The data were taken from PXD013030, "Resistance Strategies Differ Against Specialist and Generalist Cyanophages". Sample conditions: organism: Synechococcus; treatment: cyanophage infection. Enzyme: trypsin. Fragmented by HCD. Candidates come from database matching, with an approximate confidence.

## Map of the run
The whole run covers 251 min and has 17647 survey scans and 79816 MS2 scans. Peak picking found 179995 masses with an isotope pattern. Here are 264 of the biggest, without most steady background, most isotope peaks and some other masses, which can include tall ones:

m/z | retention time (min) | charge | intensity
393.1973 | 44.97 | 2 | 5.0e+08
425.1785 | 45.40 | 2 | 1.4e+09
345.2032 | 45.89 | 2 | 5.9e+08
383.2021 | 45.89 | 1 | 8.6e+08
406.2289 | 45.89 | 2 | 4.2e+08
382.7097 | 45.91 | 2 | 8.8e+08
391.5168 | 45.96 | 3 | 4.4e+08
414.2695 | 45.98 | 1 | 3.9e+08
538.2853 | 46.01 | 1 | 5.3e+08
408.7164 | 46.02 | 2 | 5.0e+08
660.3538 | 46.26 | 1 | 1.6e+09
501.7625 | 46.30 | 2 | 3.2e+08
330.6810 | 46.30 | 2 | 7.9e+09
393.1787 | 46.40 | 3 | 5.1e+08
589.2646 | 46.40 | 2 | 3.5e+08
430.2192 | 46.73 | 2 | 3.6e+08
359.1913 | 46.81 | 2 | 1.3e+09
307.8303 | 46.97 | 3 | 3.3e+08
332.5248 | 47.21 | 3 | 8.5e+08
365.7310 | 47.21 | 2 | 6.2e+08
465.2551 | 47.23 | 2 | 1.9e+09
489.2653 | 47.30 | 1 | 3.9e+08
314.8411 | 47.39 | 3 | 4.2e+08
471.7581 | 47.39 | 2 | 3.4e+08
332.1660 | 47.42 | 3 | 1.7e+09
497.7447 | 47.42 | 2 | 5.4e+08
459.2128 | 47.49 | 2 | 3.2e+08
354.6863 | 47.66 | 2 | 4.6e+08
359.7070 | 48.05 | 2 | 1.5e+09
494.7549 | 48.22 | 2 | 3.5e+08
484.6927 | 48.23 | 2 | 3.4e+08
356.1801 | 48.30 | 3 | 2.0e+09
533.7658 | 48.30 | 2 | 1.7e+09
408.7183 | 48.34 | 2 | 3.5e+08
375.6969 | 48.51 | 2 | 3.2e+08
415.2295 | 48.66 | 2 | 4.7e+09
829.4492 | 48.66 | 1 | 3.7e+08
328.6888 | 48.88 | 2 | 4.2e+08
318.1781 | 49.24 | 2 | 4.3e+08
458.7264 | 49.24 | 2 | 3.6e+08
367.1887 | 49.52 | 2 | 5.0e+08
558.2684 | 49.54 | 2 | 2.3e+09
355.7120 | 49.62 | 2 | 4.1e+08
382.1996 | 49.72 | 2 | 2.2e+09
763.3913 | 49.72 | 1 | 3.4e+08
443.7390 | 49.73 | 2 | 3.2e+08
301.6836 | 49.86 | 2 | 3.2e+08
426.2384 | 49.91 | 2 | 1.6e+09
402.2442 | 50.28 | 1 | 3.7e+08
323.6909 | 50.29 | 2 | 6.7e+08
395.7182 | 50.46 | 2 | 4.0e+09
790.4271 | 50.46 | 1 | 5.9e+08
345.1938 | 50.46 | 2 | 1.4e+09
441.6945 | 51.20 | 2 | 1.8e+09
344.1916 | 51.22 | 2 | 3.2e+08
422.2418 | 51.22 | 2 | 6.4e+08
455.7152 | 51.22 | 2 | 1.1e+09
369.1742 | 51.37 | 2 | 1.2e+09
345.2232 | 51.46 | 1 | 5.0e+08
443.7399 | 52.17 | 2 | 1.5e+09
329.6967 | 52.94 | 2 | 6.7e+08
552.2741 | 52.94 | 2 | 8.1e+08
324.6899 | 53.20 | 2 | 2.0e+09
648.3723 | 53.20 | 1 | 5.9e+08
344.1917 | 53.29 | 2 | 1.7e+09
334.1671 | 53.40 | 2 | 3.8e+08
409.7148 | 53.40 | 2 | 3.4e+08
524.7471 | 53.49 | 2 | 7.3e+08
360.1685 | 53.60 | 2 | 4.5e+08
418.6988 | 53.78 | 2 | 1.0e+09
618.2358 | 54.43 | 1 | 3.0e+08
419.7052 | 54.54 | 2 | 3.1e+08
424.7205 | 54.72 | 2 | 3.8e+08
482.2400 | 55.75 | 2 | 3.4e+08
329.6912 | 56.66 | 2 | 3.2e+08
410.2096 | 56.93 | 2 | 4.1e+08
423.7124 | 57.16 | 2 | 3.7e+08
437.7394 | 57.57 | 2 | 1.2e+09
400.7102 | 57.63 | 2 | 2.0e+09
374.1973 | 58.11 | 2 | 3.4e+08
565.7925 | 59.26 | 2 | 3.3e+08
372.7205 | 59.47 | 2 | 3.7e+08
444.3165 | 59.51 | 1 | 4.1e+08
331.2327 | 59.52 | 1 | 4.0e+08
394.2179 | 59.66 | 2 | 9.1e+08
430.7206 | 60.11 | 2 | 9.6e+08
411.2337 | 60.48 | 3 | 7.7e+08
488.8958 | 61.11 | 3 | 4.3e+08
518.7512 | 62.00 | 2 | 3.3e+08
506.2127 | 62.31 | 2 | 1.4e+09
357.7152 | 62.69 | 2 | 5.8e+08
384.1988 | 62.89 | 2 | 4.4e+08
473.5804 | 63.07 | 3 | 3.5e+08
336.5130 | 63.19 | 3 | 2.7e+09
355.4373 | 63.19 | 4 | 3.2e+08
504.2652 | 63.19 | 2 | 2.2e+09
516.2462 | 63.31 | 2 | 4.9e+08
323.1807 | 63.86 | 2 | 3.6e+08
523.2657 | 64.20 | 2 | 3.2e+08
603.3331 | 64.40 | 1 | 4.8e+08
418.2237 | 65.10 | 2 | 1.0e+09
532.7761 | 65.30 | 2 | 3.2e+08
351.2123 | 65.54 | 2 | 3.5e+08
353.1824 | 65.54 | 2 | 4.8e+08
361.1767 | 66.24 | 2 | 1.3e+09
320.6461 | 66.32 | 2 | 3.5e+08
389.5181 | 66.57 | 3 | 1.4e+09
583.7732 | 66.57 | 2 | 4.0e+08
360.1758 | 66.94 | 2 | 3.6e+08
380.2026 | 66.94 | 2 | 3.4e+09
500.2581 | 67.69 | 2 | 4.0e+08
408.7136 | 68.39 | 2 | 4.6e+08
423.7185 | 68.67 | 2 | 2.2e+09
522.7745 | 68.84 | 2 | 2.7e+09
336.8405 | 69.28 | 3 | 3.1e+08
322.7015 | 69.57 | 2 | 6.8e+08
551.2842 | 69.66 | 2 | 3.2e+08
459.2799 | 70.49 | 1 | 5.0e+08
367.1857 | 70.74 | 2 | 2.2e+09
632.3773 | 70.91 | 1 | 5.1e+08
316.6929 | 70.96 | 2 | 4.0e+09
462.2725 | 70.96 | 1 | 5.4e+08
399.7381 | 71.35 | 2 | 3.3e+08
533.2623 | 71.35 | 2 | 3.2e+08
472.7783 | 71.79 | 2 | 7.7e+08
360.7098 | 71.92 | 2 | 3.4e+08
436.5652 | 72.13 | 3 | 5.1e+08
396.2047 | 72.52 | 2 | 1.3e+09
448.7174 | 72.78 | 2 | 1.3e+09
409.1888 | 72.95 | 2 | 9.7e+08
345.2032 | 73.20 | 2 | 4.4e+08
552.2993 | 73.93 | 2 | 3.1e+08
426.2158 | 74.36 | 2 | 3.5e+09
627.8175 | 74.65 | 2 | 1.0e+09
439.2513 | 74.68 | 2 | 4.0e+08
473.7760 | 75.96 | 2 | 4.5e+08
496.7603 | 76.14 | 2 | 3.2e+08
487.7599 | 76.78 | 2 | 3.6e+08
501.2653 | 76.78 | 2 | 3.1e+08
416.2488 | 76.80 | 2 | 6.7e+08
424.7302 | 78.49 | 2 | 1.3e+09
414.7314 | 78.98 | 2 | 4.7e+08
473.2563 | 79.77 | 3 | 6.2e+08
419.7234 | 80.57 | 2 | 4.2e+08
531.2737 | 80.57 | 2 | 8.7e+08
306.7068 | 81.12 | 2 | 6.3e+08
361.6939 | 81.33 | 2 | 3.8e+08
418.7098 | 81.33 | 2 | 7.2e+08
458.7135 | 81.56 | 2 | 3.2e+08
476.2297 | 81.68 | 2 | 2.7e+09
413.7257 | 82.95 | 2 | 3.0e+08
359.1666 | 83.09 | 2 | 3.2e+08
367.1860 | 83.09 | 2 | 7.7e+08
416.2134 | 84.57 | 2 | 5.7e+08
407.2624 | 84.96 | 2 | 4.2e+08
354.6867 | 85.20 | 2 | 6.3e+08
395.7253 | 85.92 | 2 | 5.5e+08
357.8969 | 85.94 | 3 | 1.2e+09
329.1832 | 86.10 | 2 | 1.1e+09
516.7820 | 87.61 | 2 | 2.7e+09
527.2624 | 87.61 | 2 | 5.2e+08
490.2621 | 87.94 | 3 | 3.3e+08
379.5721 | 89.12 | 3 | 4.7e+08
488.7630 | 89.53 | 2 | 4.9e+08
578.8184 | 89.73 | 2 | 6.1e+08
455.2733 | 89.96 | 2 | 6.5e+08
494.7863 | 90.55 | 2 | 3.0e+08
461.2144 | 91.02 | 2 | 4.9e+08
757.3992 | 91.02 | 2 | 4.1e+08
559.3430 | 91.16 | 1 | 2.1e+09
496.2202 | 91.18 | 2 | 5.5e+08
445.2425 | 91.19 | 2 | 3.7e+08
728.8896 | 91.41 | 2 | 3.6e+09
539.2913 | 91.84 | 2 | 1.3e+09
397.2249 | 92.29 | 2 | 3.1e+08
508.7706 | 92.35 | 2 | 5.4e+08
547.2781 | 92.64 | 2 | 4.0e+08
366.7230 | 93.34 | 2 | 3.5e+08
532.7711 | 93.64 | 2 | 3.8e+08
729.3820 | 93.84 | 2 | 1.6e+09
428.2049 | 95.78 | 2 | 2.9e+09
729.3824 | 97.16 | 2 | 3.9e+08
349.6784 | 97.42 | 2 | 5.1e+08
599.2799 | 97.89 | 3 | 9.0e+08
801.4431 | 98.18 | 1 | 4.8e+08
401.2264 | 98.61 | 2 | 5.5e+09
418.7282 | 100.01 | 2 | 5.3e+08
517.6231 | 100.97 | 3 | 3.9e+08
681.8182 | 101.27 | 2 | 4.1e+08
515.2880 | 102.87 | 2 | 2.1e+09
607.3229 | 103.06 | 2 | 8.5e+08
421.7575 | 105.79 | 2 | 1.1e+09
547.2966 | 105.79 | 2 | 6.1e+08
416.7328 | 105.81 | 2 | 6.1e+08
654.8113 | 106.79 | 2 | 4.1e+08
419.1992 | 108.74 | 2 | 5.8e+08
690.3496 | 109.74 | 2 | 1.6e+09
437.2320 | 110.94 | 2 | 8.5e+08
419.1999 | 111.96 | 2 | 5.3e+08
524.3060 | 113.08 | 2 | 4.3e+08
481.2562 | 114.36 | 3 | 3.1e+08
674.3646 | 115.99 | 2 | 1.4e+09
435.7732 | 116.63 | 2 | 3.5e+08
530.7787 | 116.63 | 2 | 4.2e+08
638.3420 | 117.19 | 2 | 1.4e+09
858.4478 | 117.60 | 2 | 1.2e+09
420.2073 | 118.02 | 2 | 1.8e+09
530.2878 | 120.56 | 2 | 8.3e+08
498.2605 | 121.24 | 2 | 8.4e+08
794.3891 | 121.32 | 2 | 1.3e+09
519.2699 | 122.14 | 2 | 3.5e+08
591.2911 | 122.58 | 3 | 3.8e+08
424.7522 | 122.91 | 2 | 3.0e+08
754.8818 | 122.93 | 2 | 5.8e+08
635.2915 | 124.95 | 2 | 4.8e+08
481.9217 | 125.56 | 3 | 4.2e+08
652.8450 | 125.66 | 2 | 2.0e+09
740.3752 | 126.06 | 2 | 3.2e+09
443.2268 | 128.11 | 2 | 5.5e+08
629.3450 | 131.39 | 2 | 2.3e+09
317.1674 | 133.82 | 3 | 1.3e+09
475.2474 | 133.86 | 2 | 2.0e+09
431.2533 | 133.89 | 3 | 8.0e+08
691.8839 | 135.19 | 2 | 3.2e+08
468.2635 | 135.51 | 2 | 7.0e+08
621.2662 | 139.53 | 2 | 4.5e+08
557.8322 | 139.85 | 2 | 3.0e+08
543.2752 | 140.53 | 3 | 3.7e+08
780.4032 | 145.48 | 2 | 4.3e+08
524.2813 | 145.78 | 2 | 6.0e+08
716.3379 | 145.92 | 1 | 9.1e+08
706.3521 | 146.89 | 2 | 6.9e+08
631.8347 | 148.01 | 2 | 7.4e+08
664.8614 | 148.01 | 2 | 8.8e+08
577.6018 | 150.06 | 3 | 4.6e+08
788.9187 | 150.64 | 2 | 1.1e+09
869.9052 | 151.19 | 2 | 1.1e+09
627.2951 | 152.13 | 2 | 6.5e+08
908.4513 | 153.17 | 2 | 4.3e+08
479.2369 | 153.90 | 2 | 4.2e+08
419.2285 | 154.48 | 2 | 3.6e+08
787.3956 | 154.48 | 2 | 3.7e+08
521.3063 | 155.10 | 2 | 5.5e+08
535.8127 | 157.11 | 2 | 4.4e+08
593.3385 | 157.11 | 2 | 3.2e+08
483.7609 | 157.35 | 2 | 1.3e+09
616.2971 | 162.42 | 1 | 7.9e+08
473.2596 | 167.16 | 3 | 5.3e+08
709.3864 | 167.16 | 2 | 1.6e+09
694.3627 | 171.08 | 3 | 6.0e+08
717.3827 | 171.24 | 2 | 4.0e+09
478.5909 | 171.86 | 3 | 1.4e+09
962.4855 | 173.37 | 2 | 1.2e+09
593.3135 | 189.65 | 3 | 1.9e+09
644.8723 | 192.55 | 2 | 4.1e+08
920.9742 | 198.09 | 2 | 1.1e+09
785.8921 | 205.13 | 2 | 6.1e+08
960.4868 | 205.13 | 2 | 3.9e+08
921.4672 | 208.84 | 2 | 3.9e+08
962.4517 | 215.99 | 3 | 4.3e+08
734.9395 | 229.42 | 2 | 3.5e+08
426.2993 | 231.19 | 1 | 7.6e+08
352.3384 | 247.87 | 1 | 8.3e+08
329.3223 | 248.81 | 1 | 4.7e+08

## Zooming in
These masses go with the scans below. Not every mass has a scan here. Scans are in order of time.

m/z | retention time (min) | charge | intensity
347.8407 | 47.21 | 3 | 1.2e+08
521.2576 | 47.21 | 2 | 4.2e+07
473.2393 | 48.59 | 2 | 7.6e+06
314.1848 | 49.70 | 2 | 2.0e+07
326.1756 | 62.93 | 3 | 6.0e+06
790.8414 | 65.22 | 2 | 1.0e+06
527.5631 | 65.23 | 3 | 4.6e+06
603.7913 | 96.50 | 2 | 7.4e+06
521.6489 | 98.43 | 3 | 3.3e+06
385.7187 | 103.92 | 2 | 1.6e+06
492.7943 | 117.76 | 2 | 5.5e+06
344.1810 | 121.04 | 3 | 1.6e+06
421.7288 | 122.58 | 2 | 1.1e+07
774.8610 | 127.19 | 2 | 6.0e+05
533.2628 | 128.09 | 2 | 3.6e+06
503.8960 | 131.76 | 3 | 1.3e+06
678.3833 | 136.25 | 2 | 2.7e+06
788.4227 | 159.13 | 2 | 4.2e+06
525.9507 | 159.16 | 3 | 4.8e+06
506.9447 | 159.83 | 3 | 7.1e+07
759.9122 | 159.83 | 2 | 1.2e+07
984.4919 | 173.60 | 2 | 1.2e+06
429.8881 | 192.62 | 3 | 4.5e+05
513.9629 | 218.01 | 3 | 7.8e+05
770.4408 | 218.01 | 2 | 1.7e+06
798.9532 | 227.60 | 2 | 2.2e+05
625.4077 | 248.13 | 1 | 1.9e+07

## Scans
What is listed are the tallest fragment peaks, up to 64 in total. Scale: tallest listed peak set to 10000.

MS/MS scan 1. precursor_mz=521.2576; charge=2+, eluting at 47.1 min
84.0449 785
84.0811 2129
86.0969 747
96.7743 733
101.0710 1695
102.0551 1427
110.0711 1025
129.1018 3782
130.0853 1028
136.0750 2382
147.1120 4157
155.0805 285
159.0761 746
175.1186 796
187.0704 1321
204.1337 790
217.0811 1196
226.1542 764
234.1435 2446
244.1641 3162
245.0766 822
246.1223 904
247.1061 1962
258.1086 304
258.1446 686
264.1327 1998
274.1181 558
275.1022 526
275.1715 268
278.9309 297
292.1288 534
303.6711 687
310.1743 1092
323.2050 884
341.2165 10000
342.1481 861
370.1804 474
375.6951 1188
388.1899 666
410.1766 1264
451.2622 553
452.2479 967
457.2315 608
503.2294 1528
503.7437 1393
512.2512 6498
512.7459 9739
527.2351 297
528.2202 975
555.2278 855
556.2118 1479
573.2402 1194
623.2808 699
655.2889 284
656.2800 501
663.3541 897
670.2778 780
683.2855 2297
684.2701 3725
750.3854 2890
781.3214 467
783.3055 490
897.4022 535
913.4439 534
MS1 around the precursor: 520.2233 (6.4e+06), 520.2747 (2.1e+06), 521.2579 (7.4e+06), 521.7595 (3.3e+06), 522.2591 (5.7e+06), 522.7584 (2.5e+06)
Possible identities:
1) QYSGHQPPK 99%
Peaks accounted for: imm(Q-NH3) = 84.04; imm(K-NH3) = 84.08; a1 = 101.07; imm(H) = 110.07; y1-H2O = 129.10; y1-NH3 = 130.09; imm(Y) = 136.08; y1 = 147.11; y2-H2O = 226.15; y2 = 244.16; a2 = 264.13; b2-H2O = 274.12; b2-NH3 = 275.10; b2 = 292.13; y5 2+ = 303.67; y3-H2O = 323.21; y3 = 341.22; b6-H2O 2+ = 342.15; y7 2+ = 375.70; internal SGHQ = 410.18; y4-H2O = 451.26; y4-NH3 = 452.25; y8 2+ = 457.23; p-H2O 2+ = 512.25; p-NH3 2+ = 512.75; b5-H2O = 555.23; b5-NH3 = 556.21; b5 = 573.24; y6 = 663.35; b6-H2O = 683.29; b6-NH3 = 684.27; y7 = 750.39; b7-NH3 = 781.32; y8 = 913.44

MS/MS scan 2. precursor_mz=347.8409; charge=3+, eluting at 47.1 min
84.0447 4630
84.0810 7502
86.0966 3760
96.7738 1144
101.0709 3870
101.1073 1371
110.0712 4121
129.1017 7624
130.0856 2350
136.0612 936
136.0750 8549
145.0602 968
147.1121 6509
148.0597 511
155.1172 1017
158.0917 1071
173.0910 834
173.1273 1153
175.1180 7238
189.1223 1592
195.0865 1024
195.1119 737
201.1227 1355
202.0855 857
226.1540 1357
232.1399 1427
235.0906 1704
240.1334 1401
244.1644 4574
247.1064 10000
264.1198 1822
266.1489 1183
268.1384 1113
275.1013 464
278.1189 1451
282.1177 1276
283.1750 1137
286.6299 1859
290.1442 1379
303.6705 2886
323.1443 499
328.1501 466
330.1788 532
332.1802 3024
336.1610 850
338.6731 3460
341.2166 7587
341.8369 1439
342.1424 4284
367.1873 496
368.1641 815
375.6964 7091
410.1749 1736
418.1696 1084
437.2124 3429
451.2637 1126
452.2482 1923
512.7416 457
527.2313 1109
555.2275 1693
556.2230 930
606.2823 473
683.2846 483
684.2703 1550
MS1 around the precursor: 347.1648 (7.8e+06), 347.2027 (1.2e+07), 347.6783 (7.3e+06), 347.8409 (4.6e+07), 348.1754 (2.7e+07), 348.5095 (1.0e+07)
Same neutral mass as scan 1, in a different charge state and at about the same time. Recurring here: scan 1's y1, y2, y3, y5 2+ and y7 2+.
Possible identities:
1) QYSGHQPPK 99%
Peaks accounted for: imm(Q-NH3) = 84.04; imm(K-NH3) = 84.08; a1 = 101.07; imm(K) = 101.11; imm(H) = 110.07; y1-H2O = 129.10; y1-NH3 = 130.09; imm(Y) = 136.08; internal SG = 145.06; y1 = 147.11; internal GH = 195.09; internal PP = 195.11; y2-H2O = 226.15; y2 = 244.16; b2-NH3 = 275.10; b5-H2O 2+ = 278.12; internal SGH = 282.12; y5 2+ = 303.67; internal GHQ = 323.14; y6 2+ = 332.18; y3 = 341.22; p-H2O 3+ = 341.84; y7-NH3 2+ = 367.19; y7 2+ = 375.70; internal SGHQ = 410.17; b4-H2O = 418.17; y4-H2O = 451.26; y4-NH3 = 452.25; b5-H2O = 555.23; b6-H2O = 683.28; b6-NH3 = 684.27

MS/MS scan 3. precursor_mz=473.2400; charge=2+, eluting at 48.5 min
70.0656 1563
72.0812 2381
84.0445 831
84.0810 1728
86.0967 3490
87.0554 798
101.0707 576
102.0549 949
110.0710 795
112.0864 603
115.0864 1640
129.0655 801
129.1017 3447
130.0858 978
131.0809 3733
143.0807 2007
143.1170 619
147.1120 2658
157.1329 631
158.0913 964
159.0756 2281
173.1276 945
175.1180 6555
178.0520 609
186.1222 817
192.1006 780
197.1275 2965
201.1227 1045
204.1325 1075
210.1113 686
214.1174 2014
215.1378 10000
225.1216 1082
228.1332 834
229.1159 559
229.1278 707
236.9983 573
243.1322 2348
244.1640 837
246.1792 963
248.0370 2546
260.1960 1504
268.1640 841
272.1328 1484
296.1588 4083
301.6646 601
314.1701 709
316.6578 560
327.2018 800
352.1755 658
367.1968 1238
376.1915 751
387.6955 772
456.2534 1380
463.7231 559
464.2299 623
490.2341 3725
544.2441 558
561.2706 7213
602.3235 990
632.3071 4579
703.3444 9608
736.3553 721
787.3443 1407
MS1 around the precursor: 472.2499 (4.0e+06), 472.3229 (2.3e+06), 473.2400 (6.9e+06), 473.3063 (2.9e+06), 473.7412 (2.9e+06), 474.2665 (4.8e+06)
Possible identities:
1) EIAAANNSR 99%
Peaks accounted for: imm(E-H2O) = 84.04; imm(L/I) = 86.10; imm(N) = 87.06; a1 = 102.05; imm(R-NH3) = 112.09; internal AA-CO = 115.09; internal AA = 143.08; y1-NH3 = 158.09; y1 = 175.12; internal AAA = 214.12; a2 = 215.14; b2-H2O = 225.12; b2 = 243.13; y5-H2O 2+ = 272.13; b3-H2O = 296.16; b3 = 314.17; y6 2+ = 316.66; internal IAAA = 327.20; y7 2+ = 352.18; b4-H2O = 367.20; y3 = 376.19; p-H2O 2+ = 464.23; y4 = 490.23; y5-NH3 = 544.24; y5 = 561.27; y6 = 632.31; y7 = 703.34

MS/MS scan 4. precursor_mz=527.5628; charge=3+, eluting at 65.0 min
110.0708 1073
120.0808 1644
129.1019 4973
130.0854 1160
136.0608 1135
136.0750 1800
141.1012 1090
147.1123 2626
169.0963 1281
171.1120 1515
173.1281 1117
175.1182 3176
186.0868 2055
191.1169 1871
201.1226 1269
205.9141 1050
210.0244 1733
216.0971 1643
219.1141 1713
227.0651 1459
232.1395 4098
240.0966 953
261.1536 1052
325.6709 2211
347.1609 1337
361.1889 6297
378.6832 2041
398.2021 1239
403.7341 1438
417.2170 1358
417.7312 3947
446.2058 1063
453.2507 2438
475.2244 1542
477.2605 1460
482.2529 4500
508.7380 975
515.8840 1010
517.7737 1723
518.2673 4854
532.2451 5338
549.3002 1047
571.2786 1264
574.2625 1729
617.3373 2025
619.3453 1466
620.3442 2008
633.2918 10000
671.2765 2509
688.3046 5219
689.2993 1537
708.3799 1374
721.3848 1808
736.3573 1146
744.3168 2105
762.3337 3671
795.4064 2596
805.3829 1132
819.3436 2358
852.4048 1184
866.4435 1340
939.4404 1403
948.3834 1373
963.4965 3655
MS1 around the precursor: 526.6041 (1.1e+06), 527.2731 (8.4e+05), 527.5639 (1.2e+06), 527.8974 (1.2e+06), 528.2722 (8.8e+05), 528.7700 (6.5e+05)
Possible identities:
1) KGEMQNMETGQDGR 99%
Peaks accounted for: b2-NH3 = 169.10; y1 = 175.12; y2 = 232.14; b4 = 446.21; y4 = 475.22; y5 = 532.25; b5 = 574.26; y6 = 633.29; b6-NH3 = 671.28; b6 = 688.30; y7-H2O = 744.32; y7 = 762.33; b7 = 819.34; b8 = 948.38

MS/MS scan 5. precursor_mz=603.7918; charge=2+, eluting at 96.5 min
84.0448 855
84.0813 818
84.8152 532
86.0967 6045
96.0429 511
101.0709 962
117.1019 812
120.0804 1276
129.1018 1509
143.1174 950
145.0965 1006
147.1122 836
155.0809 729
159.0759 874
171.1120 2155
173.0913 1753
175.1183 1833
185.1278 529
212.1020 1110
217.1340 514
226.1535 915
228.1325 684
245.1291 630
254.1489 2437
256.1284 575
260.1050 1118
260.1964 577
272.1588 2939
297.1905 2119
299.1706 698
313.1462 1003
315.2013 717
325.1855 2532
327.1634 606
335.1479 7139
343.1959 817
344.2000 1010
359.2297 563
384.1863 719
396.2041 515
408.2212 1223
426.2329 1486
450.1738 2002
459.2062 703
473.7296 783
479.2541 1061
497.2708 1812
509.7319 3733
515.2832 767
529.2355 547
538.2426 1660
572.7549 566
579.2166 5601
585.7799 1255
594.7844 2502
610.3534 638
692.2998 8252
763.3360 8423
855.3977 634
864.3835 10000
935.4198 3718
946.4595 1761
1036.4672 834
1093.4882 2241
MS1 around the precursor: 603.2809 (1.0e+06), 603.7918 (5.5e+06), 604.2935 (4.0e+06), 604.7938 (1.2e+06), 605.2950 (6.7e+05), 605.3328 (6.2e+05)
Possible identities:
1) LGTATAIEDC[Carbamidomethyl]R 99%
Peaks accounted for: imm(E-H2O) = 84.04; imm(L/I) = 86.10; a2 = 143.12; internal TA-CO = 145.10; internal TA-H2O = 155.08; internal GT = 159.08; b2 = 171.11; internal TA = 173.09; y1 = 175.12; internal AI = 185.13; b3-H2O = 254.15; b3 = 272.16; a4 = 315.20; b4-H2O = 325.19; y2 = 335.15; b4 = 343.20; b5-H2O = 426.23; y3 = 450.17; y8-H2O 2+ = 459.21; b6-H2O = 497.27; y9-H2O 2+ = 509.73; b6 = 515.28; y10-H2O 2+ = 538.24; y4 = 579.22; p-H2O 2+ = 594.78; b7-H2O = 610.35; y5 = 692.30; y6 = 763.34; y7 = 864.38; y8 = 935.42; y9 = 1036.47; y10 = 1093.49

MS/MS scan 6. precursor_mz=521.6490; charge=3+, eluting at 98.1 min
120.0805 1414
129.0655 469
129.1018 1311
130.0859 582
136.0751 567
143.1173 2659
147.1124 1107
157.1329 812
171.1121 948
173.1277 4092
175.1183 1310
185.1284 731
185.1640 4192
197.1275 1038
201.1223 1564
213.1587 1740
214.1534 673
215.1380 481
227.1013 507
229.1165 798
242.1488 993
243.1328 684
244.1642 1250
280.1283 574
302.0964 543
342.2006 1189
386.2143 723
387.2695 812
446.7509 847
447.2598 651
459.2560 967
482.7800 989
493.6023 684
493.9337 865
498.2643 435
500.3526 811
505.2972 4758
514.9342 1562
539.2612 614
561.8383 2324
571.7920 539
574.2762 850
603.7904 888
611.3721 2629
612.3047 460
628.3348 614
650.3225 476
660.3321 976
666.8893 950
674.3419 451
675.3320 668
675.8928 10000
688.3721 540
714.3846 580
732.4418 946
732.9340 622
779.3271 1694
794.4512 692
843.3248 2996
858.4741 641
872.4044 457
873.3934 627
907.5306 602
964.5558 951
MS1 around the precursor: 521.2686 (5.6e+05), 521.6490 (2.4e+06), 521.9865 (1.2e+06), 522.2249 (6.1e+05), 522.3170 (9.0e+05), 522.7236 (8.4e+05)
Possible identities:
1) VIEVLPATKPSRPR 90%
Peaks accounted for: y1 = 175.12; a2 = 185.16; b2 = 213.16; b3 = 342.20; y9 2+ = 505.30; y10 2+ = 561.84; y11 2+ = 611.37; y12-H2O 2+ = 666.89; y12 2+ = 675.89; y13 2+ = 732.44

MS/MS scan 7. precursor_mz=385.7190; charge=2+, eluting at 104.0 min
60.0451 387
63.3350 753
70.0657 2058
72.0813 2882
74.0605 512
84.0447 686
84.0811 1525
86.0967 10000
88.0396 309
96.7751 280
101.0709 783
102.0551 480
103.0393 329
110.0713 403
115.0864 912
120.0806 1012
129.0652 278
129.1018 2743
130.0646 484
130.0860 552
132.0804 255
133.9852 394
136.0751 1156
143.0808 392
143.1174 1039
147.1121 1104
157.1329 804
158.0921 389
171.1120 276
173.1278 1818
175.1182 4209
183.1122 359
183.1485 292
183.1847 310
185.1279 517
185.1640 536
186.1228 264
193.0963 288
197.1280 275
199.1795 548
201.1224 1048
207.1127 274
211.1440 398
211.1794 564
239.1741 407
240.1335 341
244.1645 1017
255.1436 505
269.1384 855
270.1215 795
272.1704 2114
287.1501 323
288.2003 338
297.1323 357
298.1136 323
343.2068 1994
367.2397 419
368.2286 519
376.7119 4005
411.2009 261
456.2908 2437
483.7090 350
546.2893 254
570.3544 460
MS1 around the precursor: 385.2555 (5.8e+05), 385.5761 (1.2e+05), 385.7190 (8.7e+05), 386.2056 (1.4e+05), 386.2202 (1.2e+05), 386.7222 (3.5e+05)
Possible identities: no confident match

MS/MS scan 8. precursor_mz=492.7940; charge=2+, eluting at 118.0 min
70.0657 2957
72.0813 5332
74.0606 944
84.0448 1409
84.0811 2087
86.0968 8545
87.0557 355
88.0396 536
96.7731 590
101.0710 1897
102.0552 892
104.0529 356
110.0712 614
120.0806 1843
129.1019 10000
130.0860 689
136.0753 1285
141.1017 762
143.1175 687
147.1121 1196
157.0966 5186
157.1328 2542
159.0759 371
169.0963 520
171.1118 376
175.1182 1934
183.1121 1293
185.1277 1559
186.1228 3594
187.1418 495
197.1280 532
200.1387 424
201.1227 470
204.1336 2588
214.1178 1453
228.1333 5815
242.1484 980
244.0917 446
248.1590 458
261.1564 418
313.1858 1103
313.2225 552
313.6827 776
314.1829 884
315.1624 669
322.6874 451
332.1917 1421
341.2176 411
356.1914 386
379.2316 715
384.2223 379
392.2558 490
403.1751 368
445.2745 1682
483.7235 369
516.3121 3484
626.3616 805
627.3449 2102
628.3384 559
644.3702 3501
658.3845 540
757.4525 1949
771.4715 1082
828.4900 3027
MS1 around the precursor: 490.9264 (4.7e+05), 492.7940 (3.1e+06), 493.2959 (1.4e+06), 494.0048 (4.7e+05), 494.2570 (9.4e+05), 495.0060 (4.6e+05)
Possible identities:
1) GVALQALQGK 99%
Peaks accounted for: imm(V) = 72.08; imm(Q-NH3) = 84.04; imm(K-NH3) = 84.08; imm(L/I) = 86.10; imm(Q) = 101.07; a2 = 129.10; y1-NH3 = 130.09; internal VA-CO = 143.12; y1 = 147.11; b2 = 157.10; internal AL-CO = 157.13; internal VA = 171.11; internal AL = 185.13; y2-H2O = 186.12; a3 = 200.14; y2 = 204.13; b3 = 228.13; internal LQ = 242.15; internal ALQ = 313.19; a4 = 313.22; y3-H2O = 314.18; y3-NH3 = 315.16; y6 2+ = 322.69; y3 = 332.19; b4 = 341.22; y7 2+ = 379.23; internal ALQA = 384.22; y4 = 445.27; y5 = 516.31; y6-NH3 = 627.34; y6 = 644.37; y7 = 757.45; y8 = 828.49

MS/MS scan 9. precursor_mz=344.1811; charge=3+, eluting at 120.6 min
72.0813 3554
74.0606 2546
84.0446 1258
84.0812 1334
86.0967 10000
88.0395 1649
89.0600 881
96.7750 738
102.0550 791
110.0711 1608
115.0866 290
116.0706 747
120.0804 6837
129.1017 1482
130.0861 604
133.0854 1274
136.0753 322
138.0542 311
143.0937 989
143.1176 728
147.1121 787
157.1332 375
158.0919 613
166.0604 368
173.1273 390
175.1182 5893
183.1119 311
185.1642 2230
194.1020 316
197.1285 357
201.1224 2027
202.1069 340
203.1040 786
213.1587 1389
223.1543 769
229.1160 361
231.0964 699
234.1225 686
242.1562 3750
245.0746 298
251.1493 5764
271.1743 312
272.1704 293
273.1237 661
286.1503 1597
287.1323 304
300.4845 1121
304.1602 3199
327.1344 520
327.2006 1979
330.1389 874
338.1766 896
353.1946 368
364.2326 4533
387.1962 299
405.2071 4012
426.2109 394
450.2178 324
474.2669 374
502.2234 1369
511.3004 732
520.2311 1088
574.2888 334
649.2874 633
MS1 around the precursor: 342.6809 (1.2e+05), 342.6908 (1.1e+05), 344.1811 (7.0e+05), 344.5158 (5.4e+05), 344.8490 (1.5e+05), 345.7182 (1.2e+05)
Possible identities:
1) LHLFDTER 99%
Peaks accounted for: imm(T) = 74.06; imm(E-H2O) = 84.04; imm(L/I) = 86.10; imm(D) = 88.04; imm(E) = 102.06; imm(H) = 110.07; imm(F) = 120.08; y1-NH3 = 158.09; y1 = 175.12; y3-H2O 2+ = 194.10; a2 = 223.15; internal TE = 231.10; b2 = 251.15; y2-H2O = 286.15; y2-NH3 = 287.13; y2 = 304.16; p-H2O 3+ = 338.18; b3 = 364.23; y3-H2O = 387.20; y3 = 405.21; y7-H2O 2+ = 450.22; y4-H2O = 502.22; b4 = 511.30; y4 = 520.23; y5-H2O = 649.29

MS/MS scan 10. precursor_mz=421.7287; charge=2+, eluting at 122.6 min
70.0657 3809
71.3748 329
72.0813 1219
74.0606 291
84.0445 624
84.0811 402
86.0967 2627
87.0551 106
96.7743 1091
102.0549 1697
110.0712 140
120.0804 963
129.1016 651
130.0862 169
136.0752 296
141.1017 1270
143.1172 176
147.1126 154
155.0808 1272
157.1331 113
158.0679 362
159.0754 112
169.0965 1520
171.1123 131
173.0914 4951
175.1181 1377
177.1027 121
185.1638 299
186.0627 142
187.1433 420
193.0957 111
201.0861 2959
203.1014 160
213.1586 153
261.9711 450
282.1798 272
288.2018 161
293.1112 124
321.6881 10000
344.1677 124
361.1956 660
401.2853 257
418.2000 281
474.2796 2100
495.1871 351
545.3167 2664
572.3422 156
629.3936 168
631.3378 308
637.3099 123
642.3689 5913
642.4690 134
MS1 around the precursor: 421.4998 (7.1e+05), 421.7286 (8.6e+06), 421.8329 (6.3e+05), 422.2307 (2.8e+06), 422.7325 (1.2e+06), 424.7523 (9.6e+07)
Possible identities:
1) AEPALWR 98%
Peaks accounted for: imm(P) = 70.07; imm(E-H2O) = 84.04; imm(L/I) = 86.10; imm(E) = 102.05; internal PA-CO = 141.10; internal PA = 169.10; a2 = 173.09; y1 = 175.12; b2 = 201.09; internal PAL = 282.18; y5 2+ = 321.69; y2-NH3 = 344.17; y2 = 361.20; y3 = 474.28; y4 = 545.32; y5 = 642.37

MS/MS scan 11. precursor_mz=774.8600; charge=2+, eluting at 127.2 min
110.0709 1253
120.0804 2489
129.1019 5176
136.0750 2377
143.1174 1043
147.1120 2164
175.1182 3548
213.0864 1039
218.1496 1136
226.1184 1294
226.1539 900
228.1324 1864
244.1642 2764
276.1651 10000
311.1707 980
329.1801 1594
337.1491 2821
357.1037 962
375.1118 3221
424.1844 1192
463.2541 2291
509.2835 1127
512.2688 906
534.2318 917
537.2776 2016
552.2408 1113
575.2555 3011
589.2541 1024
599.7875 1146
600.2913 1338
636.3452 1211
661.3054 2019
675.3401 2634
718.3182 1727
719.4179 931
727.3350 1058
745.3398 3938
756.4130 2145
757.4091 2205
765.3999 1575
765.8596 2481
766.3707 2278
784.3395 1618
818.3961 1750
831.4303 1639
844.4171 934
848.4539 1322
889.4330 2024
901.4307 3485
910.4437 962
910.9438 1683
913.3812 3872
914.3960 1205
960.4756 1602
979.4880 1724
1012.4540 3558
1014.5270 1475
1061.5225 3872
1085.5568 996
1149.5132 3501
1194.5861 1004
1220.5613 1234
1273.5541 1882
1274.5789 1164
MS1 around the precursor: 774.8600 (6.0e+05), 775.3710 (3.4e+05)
Possible identities:
1) INTAHVEYETDTR 90%
Peaks accounted for: imm(H) = 110.07; imm(Y) = 136.08; y1 = 175.12; b2 = 228.13; y2 = 276.17; b3-H2O = 311.17; b3 = 329.18; a5 = 509.28; b5 = 537.28; y9 2+ = 575.26; b6 = 636.35; y11 2+ = 661.31; y12 2+ = 718.32; b7 = 765.40; p-H2O 2+ = 765.86; y6 = 784.34; b8-H2O = 910.44; y7 = 913.38; y8 = 1012.45; y9 = 1149.51; y10 = 1220.56; b11 = 1273.55

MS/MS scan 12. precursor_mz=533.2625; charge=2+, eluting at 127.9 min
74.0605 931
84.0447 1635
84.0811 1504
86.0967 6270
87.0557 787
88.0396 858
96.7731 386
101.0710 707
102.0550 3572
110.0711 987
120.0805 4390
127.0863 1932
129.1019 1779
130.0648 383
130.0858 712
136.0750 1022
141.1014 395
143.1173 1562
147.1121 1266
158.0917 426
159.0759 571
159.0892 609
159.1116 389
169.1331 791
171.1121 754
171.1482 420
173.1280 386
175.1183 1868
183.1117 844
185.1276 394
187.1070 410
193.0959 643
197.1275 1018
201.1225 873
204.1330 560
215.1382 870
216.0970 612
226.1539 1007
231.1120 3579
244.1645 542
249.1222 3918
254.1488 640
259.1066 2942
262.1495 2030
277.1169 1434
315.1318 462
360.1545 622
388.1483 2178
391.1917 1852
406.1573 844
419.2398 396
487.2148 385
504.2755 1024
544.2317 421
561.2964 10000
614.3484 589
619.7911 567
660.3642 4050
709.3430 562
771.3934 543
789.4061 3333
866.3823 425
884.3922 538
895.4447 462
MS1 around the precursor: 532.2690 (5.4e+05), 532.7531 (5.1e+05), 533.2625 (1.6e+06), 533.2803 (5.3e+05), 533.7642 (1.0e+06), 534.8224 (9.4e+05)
Possible identities:
1) EFER[Deamidated]EINK 80%
2) EFEREIN[Deamidated]K 10%
Peaks accounted for (top candidate): imm(E-H2O) = 84.04; imm(K-NH3) = 84.08; imm(L/I) = 86.10; imm(N) = 87.06; a1 = 102.06; imm(F) = 120.08; y1-H2O = 129.10; y1-NH3 = 130.09; y1 = 147.11; a2 = 249.12; b2-H2O = 259.11; b2 = 277.12; b3-H2O = 388.15; b3 = 406.16; y5 = 660.36; y6-H2O = 771.39; y6 = 789.41

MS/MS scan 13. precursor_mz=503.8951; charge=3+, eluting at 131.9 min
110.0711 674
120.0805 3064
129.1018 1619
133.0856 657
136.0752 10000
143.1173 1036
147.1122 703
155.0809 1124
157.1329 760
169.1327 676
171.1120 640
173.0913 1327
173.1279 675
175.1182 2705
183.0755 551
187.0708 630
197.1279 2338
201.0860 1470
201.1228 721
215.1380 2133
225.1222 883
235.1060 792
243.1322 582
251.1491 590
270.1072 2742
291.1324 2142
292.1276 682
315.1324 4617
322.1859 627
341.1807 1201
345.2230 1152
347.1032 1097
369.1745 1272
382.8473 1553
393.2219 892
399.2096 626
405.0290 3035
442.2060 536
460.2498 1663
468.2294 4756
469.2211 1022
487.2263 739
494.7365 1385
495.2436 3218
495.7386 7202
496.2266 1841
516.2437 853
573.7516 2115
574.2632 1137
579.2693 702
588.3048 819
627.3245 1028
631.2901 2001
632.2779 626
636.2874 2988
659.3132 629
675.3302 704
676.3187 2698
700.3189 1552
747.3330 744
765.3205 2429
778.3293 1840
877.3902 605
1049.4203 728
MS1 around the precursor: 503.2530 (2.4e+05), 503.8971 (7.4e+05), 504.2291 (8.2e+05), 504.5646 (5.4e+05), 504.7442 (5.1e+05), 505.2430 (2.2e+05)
Possible identities: unassigned

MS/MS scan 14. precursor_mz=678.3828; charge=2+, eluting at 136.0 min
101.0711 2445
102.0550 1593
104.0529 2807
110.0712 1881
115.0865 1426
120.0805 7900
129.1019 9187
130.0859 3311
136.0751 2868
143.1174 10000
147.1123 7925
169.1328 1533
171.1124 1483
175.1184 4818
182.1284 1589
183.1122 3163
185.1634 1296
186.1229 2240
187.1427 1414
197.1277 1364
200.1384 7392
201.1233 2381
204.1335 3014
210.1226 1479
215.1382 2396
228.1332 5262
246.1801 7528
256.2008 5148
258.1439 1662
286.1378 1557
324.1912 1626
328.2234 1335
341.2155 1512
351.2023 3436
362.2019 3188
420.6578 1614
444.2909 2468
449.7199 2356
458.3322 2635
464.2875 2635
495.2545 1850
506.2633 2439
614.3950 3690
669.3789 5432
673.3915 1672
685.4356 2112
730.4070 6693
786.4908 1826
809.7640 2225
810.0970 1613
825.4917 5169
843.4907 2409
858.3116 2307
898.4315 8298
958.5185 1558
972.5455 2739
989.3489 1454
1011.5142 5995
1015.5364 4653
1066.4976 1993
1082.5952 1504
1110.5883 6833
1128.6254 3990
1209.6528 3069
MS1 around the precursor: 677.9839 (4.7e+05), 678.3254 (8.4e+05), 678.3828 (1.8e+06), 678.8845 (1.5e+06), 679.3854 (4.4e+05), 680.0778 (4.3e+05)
Possible identities:
1) RAQNELADLVVK 90%
Peaks accounted for: imm(Q) = 101.07; imm(E) = 102.06; y1-H2O = 129.10; y1-NH3 = 130.09; y1 = 147.11; y2 = 246.18; y3-NH3 = 328.22; b8 2+ = 449.72; y4 = 458.33; b9 2+ = 506.26; p-H2O 2+ = 669.38; b8 = 898.43; b9 = 1011.51; a10 = 1082.60; b10 = 1110.59; y10 = 1128.63; b11 = 1209.65

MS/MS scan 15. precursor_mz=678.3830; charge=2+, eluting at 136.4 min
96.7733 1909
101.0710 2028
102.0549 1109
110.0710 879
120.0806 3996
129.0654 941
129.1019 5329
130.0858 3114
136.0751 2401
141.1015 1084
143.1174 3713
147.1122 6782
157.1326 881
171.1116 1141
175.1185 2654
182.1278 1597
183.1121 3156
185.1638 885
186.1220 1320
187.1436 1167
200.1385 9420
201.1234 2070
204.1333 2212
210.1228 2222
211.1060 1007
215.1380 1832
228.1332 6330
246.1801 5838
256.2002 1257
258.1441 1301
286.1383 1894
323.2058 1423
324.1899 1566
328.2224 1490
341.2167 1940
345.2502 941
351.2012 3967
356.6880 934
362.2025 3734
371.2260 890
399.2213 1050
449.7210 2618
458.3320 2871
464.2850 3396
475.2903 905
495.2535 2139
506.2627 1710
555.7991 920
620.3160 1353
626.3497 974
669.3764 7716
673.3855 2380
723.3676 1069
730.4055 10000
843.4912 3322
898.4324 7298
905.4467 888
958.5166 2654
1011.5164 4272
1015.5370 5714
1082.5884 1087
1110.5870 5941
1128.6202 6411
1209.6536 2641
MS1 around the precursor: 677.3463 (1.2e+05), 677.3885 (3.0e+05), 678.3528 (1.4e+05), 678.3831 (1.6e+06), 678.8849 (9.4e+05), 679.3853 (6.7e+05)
Same precursor as scan 14 and at about the same time. The peaks in common include scan 14's b9, b9 2+, b10, b11, y1, y2, y4 and y10.
Possible identities:
1) RAQNELADLVVK 99%
Peaks accounted for: imm(Q) = 101.07; imm(E) = 102.05; y1-H2O = 129.10; y1-NH3 = 130.09; y1 = 147.11; y2 = 246.18; y3-NH3 = 328.22; y3 = 345.25; b6 2+ = 356.69; internal ADLV = 399.22; b8 2+ = 449.72; y4 = 458.33; b9 2+ = 506.26; b10 2+ = 555.80; p-H2O 2+ = 669.38; b8 = 898.43; b9 = 1011.52; a10 = 1082.59; b10 = 1110.59; y10 = 1128.62; b11 = 1209.65

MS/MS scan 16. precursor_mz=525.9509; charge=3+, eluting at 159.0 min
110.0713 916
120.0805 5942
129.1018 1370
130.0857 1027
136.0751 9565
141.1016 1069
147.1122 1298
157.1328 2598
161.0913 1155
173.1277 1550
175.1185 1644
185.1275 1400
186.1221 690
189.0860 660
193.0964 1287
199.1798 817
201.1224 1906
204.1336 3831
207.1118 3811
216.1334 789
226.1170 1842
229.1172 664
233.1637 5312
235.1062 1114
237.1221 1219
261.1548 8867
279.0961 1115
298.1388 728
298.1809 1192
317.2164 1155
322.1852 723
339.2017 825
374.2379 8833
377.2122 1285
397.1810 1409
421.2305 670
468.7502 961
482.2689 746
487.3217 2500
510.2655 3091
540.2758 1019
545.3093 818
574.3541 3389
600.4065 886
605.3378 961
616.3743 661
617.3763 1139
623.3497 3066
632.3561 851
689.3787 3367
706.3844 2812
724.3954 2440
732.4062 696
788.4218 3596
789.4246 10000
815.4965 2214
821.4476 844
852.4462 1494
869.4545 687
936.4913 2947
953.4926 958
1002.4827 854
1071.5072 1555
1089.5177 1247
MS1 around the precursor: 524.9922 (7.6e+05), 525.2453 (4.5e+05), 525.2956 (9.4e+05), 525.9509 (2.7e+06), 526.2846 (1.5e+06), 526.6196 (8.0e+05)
Possible identities: none found

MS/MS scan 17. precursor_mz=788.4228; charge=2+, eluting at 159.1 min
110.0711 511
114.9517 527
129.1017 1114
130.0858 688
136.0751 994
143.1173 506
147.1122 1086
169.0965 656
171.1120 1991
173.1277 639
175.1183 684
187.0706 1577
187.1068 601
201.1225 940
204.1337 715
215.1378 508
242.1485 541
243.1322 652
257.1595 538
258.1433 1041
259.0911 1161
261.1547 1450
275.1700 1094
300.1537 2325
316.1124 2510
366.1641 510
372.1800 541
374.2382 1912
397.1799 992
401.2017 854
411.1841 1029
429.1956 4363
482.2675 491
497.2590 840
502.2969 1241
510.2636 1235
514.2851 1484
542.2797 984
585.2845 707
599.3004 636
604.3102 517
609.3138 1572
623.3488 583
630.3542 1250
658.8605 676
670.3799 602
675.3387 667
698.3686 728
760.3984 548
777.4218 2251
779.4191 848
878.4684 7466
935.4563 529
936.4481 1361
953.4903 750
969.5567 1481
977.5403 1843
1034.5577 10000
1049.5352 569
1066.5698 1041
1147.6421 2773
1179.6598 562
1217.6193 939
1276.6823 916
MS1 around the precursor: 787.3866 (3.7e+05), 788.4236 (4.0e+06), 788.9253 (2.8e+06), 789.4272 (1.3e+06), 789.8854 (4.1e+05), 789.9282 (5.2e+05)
Possible identities:
1) TSAHLLTYDSILGK[Carbamidomethyl] 25%
2) TSAHLLTYD[Carbamidomethyl]SILGK 5%
Peaks accounted for (top candidate): imm(H) = 110.07; imm(Y) = 136.08; y1-NH3 = 187.11; y1 = 204.13; y2 = 261.15; y3 = 374.24; b4 = 397.18; a5 = 482.27; b5 = 510.26; b6 = 623.35; y11 2+ = 658.86; p-H2O 2+ = 779.42; y8 = 953.49; y9 = 1066.57; y10 = 1179.66

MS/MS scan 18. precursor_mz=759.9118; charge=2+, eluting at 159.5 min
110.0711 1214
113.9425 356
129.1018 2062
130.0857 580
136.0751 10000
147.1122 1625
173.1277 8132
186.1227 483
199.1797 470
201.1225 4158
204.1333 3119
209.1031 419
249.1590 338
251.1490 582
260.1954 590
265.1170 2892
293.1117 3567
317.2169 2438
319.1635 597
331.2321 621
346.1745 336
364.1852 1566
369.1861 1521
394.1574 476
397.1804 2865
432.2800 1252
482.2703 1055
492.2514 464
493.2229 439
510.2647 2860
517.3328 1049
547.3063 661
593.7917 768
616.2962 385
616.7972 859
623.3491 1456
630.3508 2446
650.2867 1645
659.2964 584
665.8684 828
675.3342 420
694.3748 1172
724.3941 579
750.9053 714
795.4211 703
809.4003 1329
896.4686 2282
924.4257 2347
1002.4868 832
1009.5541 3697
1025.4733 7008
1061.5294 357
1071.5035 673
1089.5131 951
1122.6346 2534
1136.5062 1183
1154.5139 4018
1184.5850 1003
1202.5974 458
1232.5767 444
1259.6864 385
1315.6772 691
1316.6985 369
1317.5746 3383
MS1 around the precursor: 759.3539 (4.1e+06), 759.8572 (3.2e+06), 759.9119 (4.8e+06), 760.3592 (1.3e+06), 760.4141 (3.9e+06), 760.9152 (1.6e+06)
Possible identities:
1) TSAHLLTYDSILGK 99%
Peaks accounted for: imm(H) = 110.07; y1-H2O = 129.10; y1-NH3 = 130.09; imm(Y) = 136.08; y1 = 147.11; y2-H2O = 186.12; y2 = 204.13; internal AH = 209.10; internal HL = 251.15; internal TY = 265.12; y3 = 317.22; a4 = 369.19; b4 = 397.18; a5 = 482.27; b5-H2O = 492.25; b5 = 510.26; y5 = 517.33; b6 = 623.35; y11 2+ = 630.35; y12 2+ = 665.87; b7 = 724.39; p-H2O 2+ = 750.91; y7 = 795.42; y8 = 896.47; b9 = 1002.49; y9 = 1009.55; b10-H2O = 1071.50; b10 = 1089.51; y10 = 1122.63; b11-H2O = 1184.59; b11 = 1202.60; y11 = 1259.69; b12 = 1315.68
Likely co-fragmented peptide: SLYETDDFDTALK, charge 2, m/z 759.35; its peaks: b2 = 201.12; y2 = 260.20; y3 = 331.23; b3 = 364.19; y4 = 432.28; y5 = 547.31; y6 = 694.37; y7 = 809.40; y8 = 924.43; y9 = 1025.47; y10 = 1154.51; y11 = 1317.57

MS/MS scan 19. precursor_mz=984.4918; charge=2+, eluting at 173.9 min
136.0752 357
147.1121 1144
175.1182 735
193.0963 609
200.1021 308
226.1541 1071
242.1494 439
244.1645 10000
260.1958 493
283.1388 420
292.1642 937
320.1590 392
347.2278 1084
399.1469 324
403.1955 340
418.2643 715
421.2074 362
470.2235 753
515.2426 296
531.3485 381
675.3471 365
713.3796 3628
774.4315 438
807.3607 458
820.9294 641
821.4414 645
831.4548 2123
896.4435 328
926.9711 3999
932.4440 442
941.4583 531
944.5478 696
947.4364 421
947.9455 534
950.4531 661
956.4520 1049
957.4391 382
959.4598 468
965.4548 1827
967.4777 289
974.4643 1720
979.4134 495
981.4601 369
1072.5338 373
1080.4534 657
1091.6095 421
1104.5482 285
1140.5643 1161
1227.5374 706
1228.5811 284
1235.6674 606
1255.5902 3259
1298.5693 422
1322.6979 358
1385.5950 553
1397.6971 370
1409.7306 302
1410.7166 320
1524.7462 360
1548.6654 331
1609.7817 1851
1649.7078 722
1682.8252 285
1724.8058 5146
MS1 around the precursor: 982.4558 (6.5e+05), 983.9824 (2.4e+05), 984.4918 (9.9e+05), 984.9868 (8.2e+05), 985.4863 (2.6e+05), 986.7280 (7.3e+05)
Possible identities:
1) DPDAVELRPFDPSGLDPK 99%
Peaks accounted for: y1 = 147.11; y2-H2O = 226.15; y2 = 244.16; b4 = 399.15; internal PSGLD = 470.22; y7 = 713.38; y15 2+ = 820.93; b8 = 896.44; y17 2+ = 926.97; y10 = 1072.53; b10 = 1140.56; b11 = 1255.59; b15 = 1609.78; b16 = 1724.81

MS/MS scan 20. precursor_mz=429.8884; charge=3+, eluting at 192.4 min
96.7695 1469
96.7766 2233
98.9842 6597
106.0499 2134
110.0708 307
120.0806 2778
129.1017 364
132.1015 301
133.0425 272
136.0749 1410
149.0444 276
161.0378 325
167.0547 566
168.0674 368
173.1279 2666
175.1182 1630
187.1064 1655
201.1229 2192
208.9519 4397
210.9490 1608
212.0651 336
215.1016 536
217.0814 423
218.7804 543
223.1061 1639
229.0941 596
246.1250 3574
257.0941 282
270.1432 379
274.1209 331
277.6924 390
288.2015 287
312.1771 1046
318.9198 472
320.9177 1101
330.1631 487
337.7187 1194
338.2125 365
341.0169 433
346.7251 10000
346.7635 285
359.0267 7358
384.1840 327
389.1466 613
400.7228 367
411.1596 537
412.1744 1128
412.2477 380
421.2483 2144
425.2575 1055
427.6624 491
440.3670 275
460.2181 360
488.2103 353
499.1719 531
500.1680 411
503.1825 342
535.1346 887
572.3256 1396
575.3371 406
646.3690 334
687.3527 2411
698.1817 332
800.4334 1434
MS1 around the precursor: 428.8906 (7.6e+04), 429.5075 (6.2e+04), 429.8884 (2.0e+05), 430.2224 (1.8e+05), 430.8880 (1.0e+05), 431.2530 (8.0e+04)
Possible identities:
1) C[Carbamidomethyl]IDVIDFLHR 99%
Peaks accounted for: imm(H) = 110.07; imm(F) = 120.08; a1 = 133.04; y1 = 175.12; a2 = 246.13; b2 = 274.12; y2 = 312.18; b3 = 389.15; y6 2+ = 400.72; y3 = 425.26; a4 = 460.22; b4 = 488.21; y4 = 572.33; y5 = 687.35; y6 = 800.43

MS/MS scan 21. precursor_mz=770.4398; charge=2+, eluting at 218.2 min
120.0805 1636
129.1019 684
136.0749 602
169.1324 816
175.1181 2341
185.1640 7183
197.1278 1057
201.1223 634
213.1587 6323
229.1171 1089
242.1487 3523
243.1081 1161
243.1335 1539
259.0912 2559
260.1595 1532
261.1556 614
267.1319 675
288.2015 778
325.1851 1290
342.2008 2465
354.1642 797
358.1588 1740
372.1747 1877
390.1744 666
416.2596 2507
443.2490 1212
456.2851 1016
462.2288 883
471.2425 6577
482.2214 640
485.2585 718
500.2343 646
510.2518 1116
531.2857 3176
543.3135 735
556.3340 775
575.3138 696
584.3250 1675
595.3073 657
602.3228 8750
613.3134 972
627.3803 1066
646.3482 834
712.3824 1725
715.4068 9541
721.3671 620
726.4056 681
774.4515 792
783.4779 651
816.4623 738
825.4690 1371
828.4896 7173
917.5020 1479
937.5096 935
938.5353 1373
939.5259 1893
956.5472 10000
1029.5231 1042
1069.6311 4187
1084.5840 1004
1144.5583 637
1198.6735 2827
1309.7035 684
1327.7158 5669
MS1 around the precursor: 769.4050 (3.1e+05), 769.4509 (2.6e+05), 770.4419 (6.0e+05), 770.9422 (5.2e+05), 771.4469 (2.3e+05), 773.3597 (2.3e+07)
Possible identities:
1) IVEEIQLLADQLR 99%
Peaks accounted for: y1 = 175.12; a2 = 185.16; internal VE-CO = 201.12; b2 = 213.16; internal VE = 229.12; internal IQ = 242.15; internal EI = 243.13; internal EE = 259.09; y2 = 288.20; b3 = 342.20; internal EEI-H2O = 354.16; internal VEE = 358.16; internal EEI = 372.17; y3 = 416.26; a4 = 443.25; b4 = 471.24; internal EEIQ = 500.23; y4 = 531.29; a5 = 556.33; b5 = 584.33; y5 = 602.32; b6 = 712.38; y6 = 715.41; b7 = 825.47; y7 = 828.49; y8-H2O = 938.54; y8-NH3 = 939.53; y8 = 956.55; y9 = 1069.63; y10 = 1198.67; y11-H2O = 1309.70; y11 = 1327.72

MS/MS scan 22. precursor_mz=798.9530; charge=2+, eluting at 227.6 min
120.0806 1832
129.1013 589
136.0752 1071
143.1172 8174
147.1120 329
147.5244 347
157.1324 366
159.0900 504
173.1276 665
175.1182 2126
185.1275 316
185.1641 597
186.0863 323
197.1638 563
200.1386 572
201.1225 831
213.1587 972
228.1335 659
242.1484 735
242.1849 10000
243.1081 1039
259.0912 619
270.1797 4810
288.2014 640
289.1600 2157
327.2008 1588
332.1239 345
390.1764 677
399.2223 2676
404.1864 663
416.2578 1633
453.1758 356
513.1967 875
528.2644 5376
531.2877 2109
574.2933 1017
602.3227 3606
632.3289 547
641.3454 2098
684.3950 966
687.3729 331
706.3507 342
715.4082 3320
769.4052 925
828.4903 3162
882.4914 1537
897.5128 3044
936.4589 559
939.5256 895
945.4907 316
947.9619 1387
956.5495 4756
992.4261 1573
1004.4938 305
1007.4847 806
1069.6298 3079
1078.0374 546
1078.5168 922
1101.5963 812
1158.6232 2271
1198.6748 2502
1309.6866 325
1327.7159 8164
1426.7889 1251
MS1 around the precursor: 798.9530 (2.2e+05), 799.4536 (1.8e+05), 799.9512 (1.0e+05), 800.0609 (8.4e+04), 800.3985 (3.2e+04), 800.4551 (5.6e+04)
Relative to scan 21, this peptide measures about 57.03 Da heavier. Shared peaks include that scan's y4, y5, y6, y7, y8, y9, y10 and y11. Shifted by that mass: scan 21's b2 to 270.18, b3 to 399.22, b4 to 528.26, b5 to 641.35, b6 to 769.41.
Possible identities:
1) [Carbamidomethyl]-IVEEIQLLADQLR 90%
Peaks accounted for: a1 = 143.12; internal LA-CO = 157.13; y1 = 175.12; internal LA = 185.13; internal IQ = 242.15; a2 = 242.18; internal EE = 259.09; b2 = 270.18; y2 = 288.20; b3 = 399.22; y3 = 416.26; b4 = 528.26; y4 = 531.29; y5 = 602.32; b5 = 641.35; y6 = 715.41; b6 = 769.41; y7 = 828.49; b7 = 882.49; y8-NH3 = 939.53; y8 = 956.55; y9 = 1069.63; y10 = 1198.67; b11 = 1309.69; y11 = 1327.72; y12 = 1426.79

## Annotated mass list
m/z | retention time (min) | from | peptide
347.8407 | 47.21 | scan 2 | QYSGHQPPK
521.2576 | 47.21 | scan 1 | QYSGHQPPK
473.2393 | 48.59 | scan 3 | EIAAANNSR
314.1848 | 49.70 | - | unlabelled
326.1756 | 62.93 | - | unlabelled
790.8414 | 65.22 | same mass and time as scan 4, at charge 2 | KGEMQNMETGQDGR
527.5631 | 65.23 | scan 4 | KGEMQNMETGQDGR
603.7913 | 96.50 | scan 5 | LGTATAIEDC[Carbamidomethyl]R
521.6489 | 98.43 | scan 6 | VIEVLPATKPSRPR
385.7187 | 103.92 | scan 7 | unlabelled
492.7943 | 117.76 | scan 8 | GVALQALQGK
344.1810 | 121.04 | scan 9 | LHLFDTER
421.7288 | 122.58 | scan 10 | AEPALWR
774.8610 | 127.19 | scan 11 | INTAHVEYETDTR
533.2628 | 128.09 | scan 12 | EFER[Deamidated]EINK (site uncertain)
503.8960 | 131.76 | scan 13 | unlabelled
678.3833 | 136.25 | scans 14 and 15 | RAQNELADLVVK
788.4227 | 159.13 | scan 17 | TSAHLLTYDSILGK[Carbamidomethyl] (only a guess)
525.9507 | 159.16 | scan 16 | unlabelled
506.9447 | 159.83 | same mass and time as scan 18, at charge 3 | TSAHLLTYDSILGK
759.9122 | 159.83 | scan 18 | TSAHLLTYDSILGK
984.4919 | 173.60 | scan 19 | DPDAVELRPFDPSGLDPK
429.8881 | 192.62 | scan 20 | C[Carbamidomethyl]IDVIDFLHR
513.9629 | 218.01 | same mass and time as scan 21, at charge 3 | IVEEIQLLADQLR
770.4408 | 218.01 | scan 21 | IVEEIQLLADQLR
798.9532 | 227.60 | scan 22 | [Carbamidomethyl]-IVEEIQLLADQLR
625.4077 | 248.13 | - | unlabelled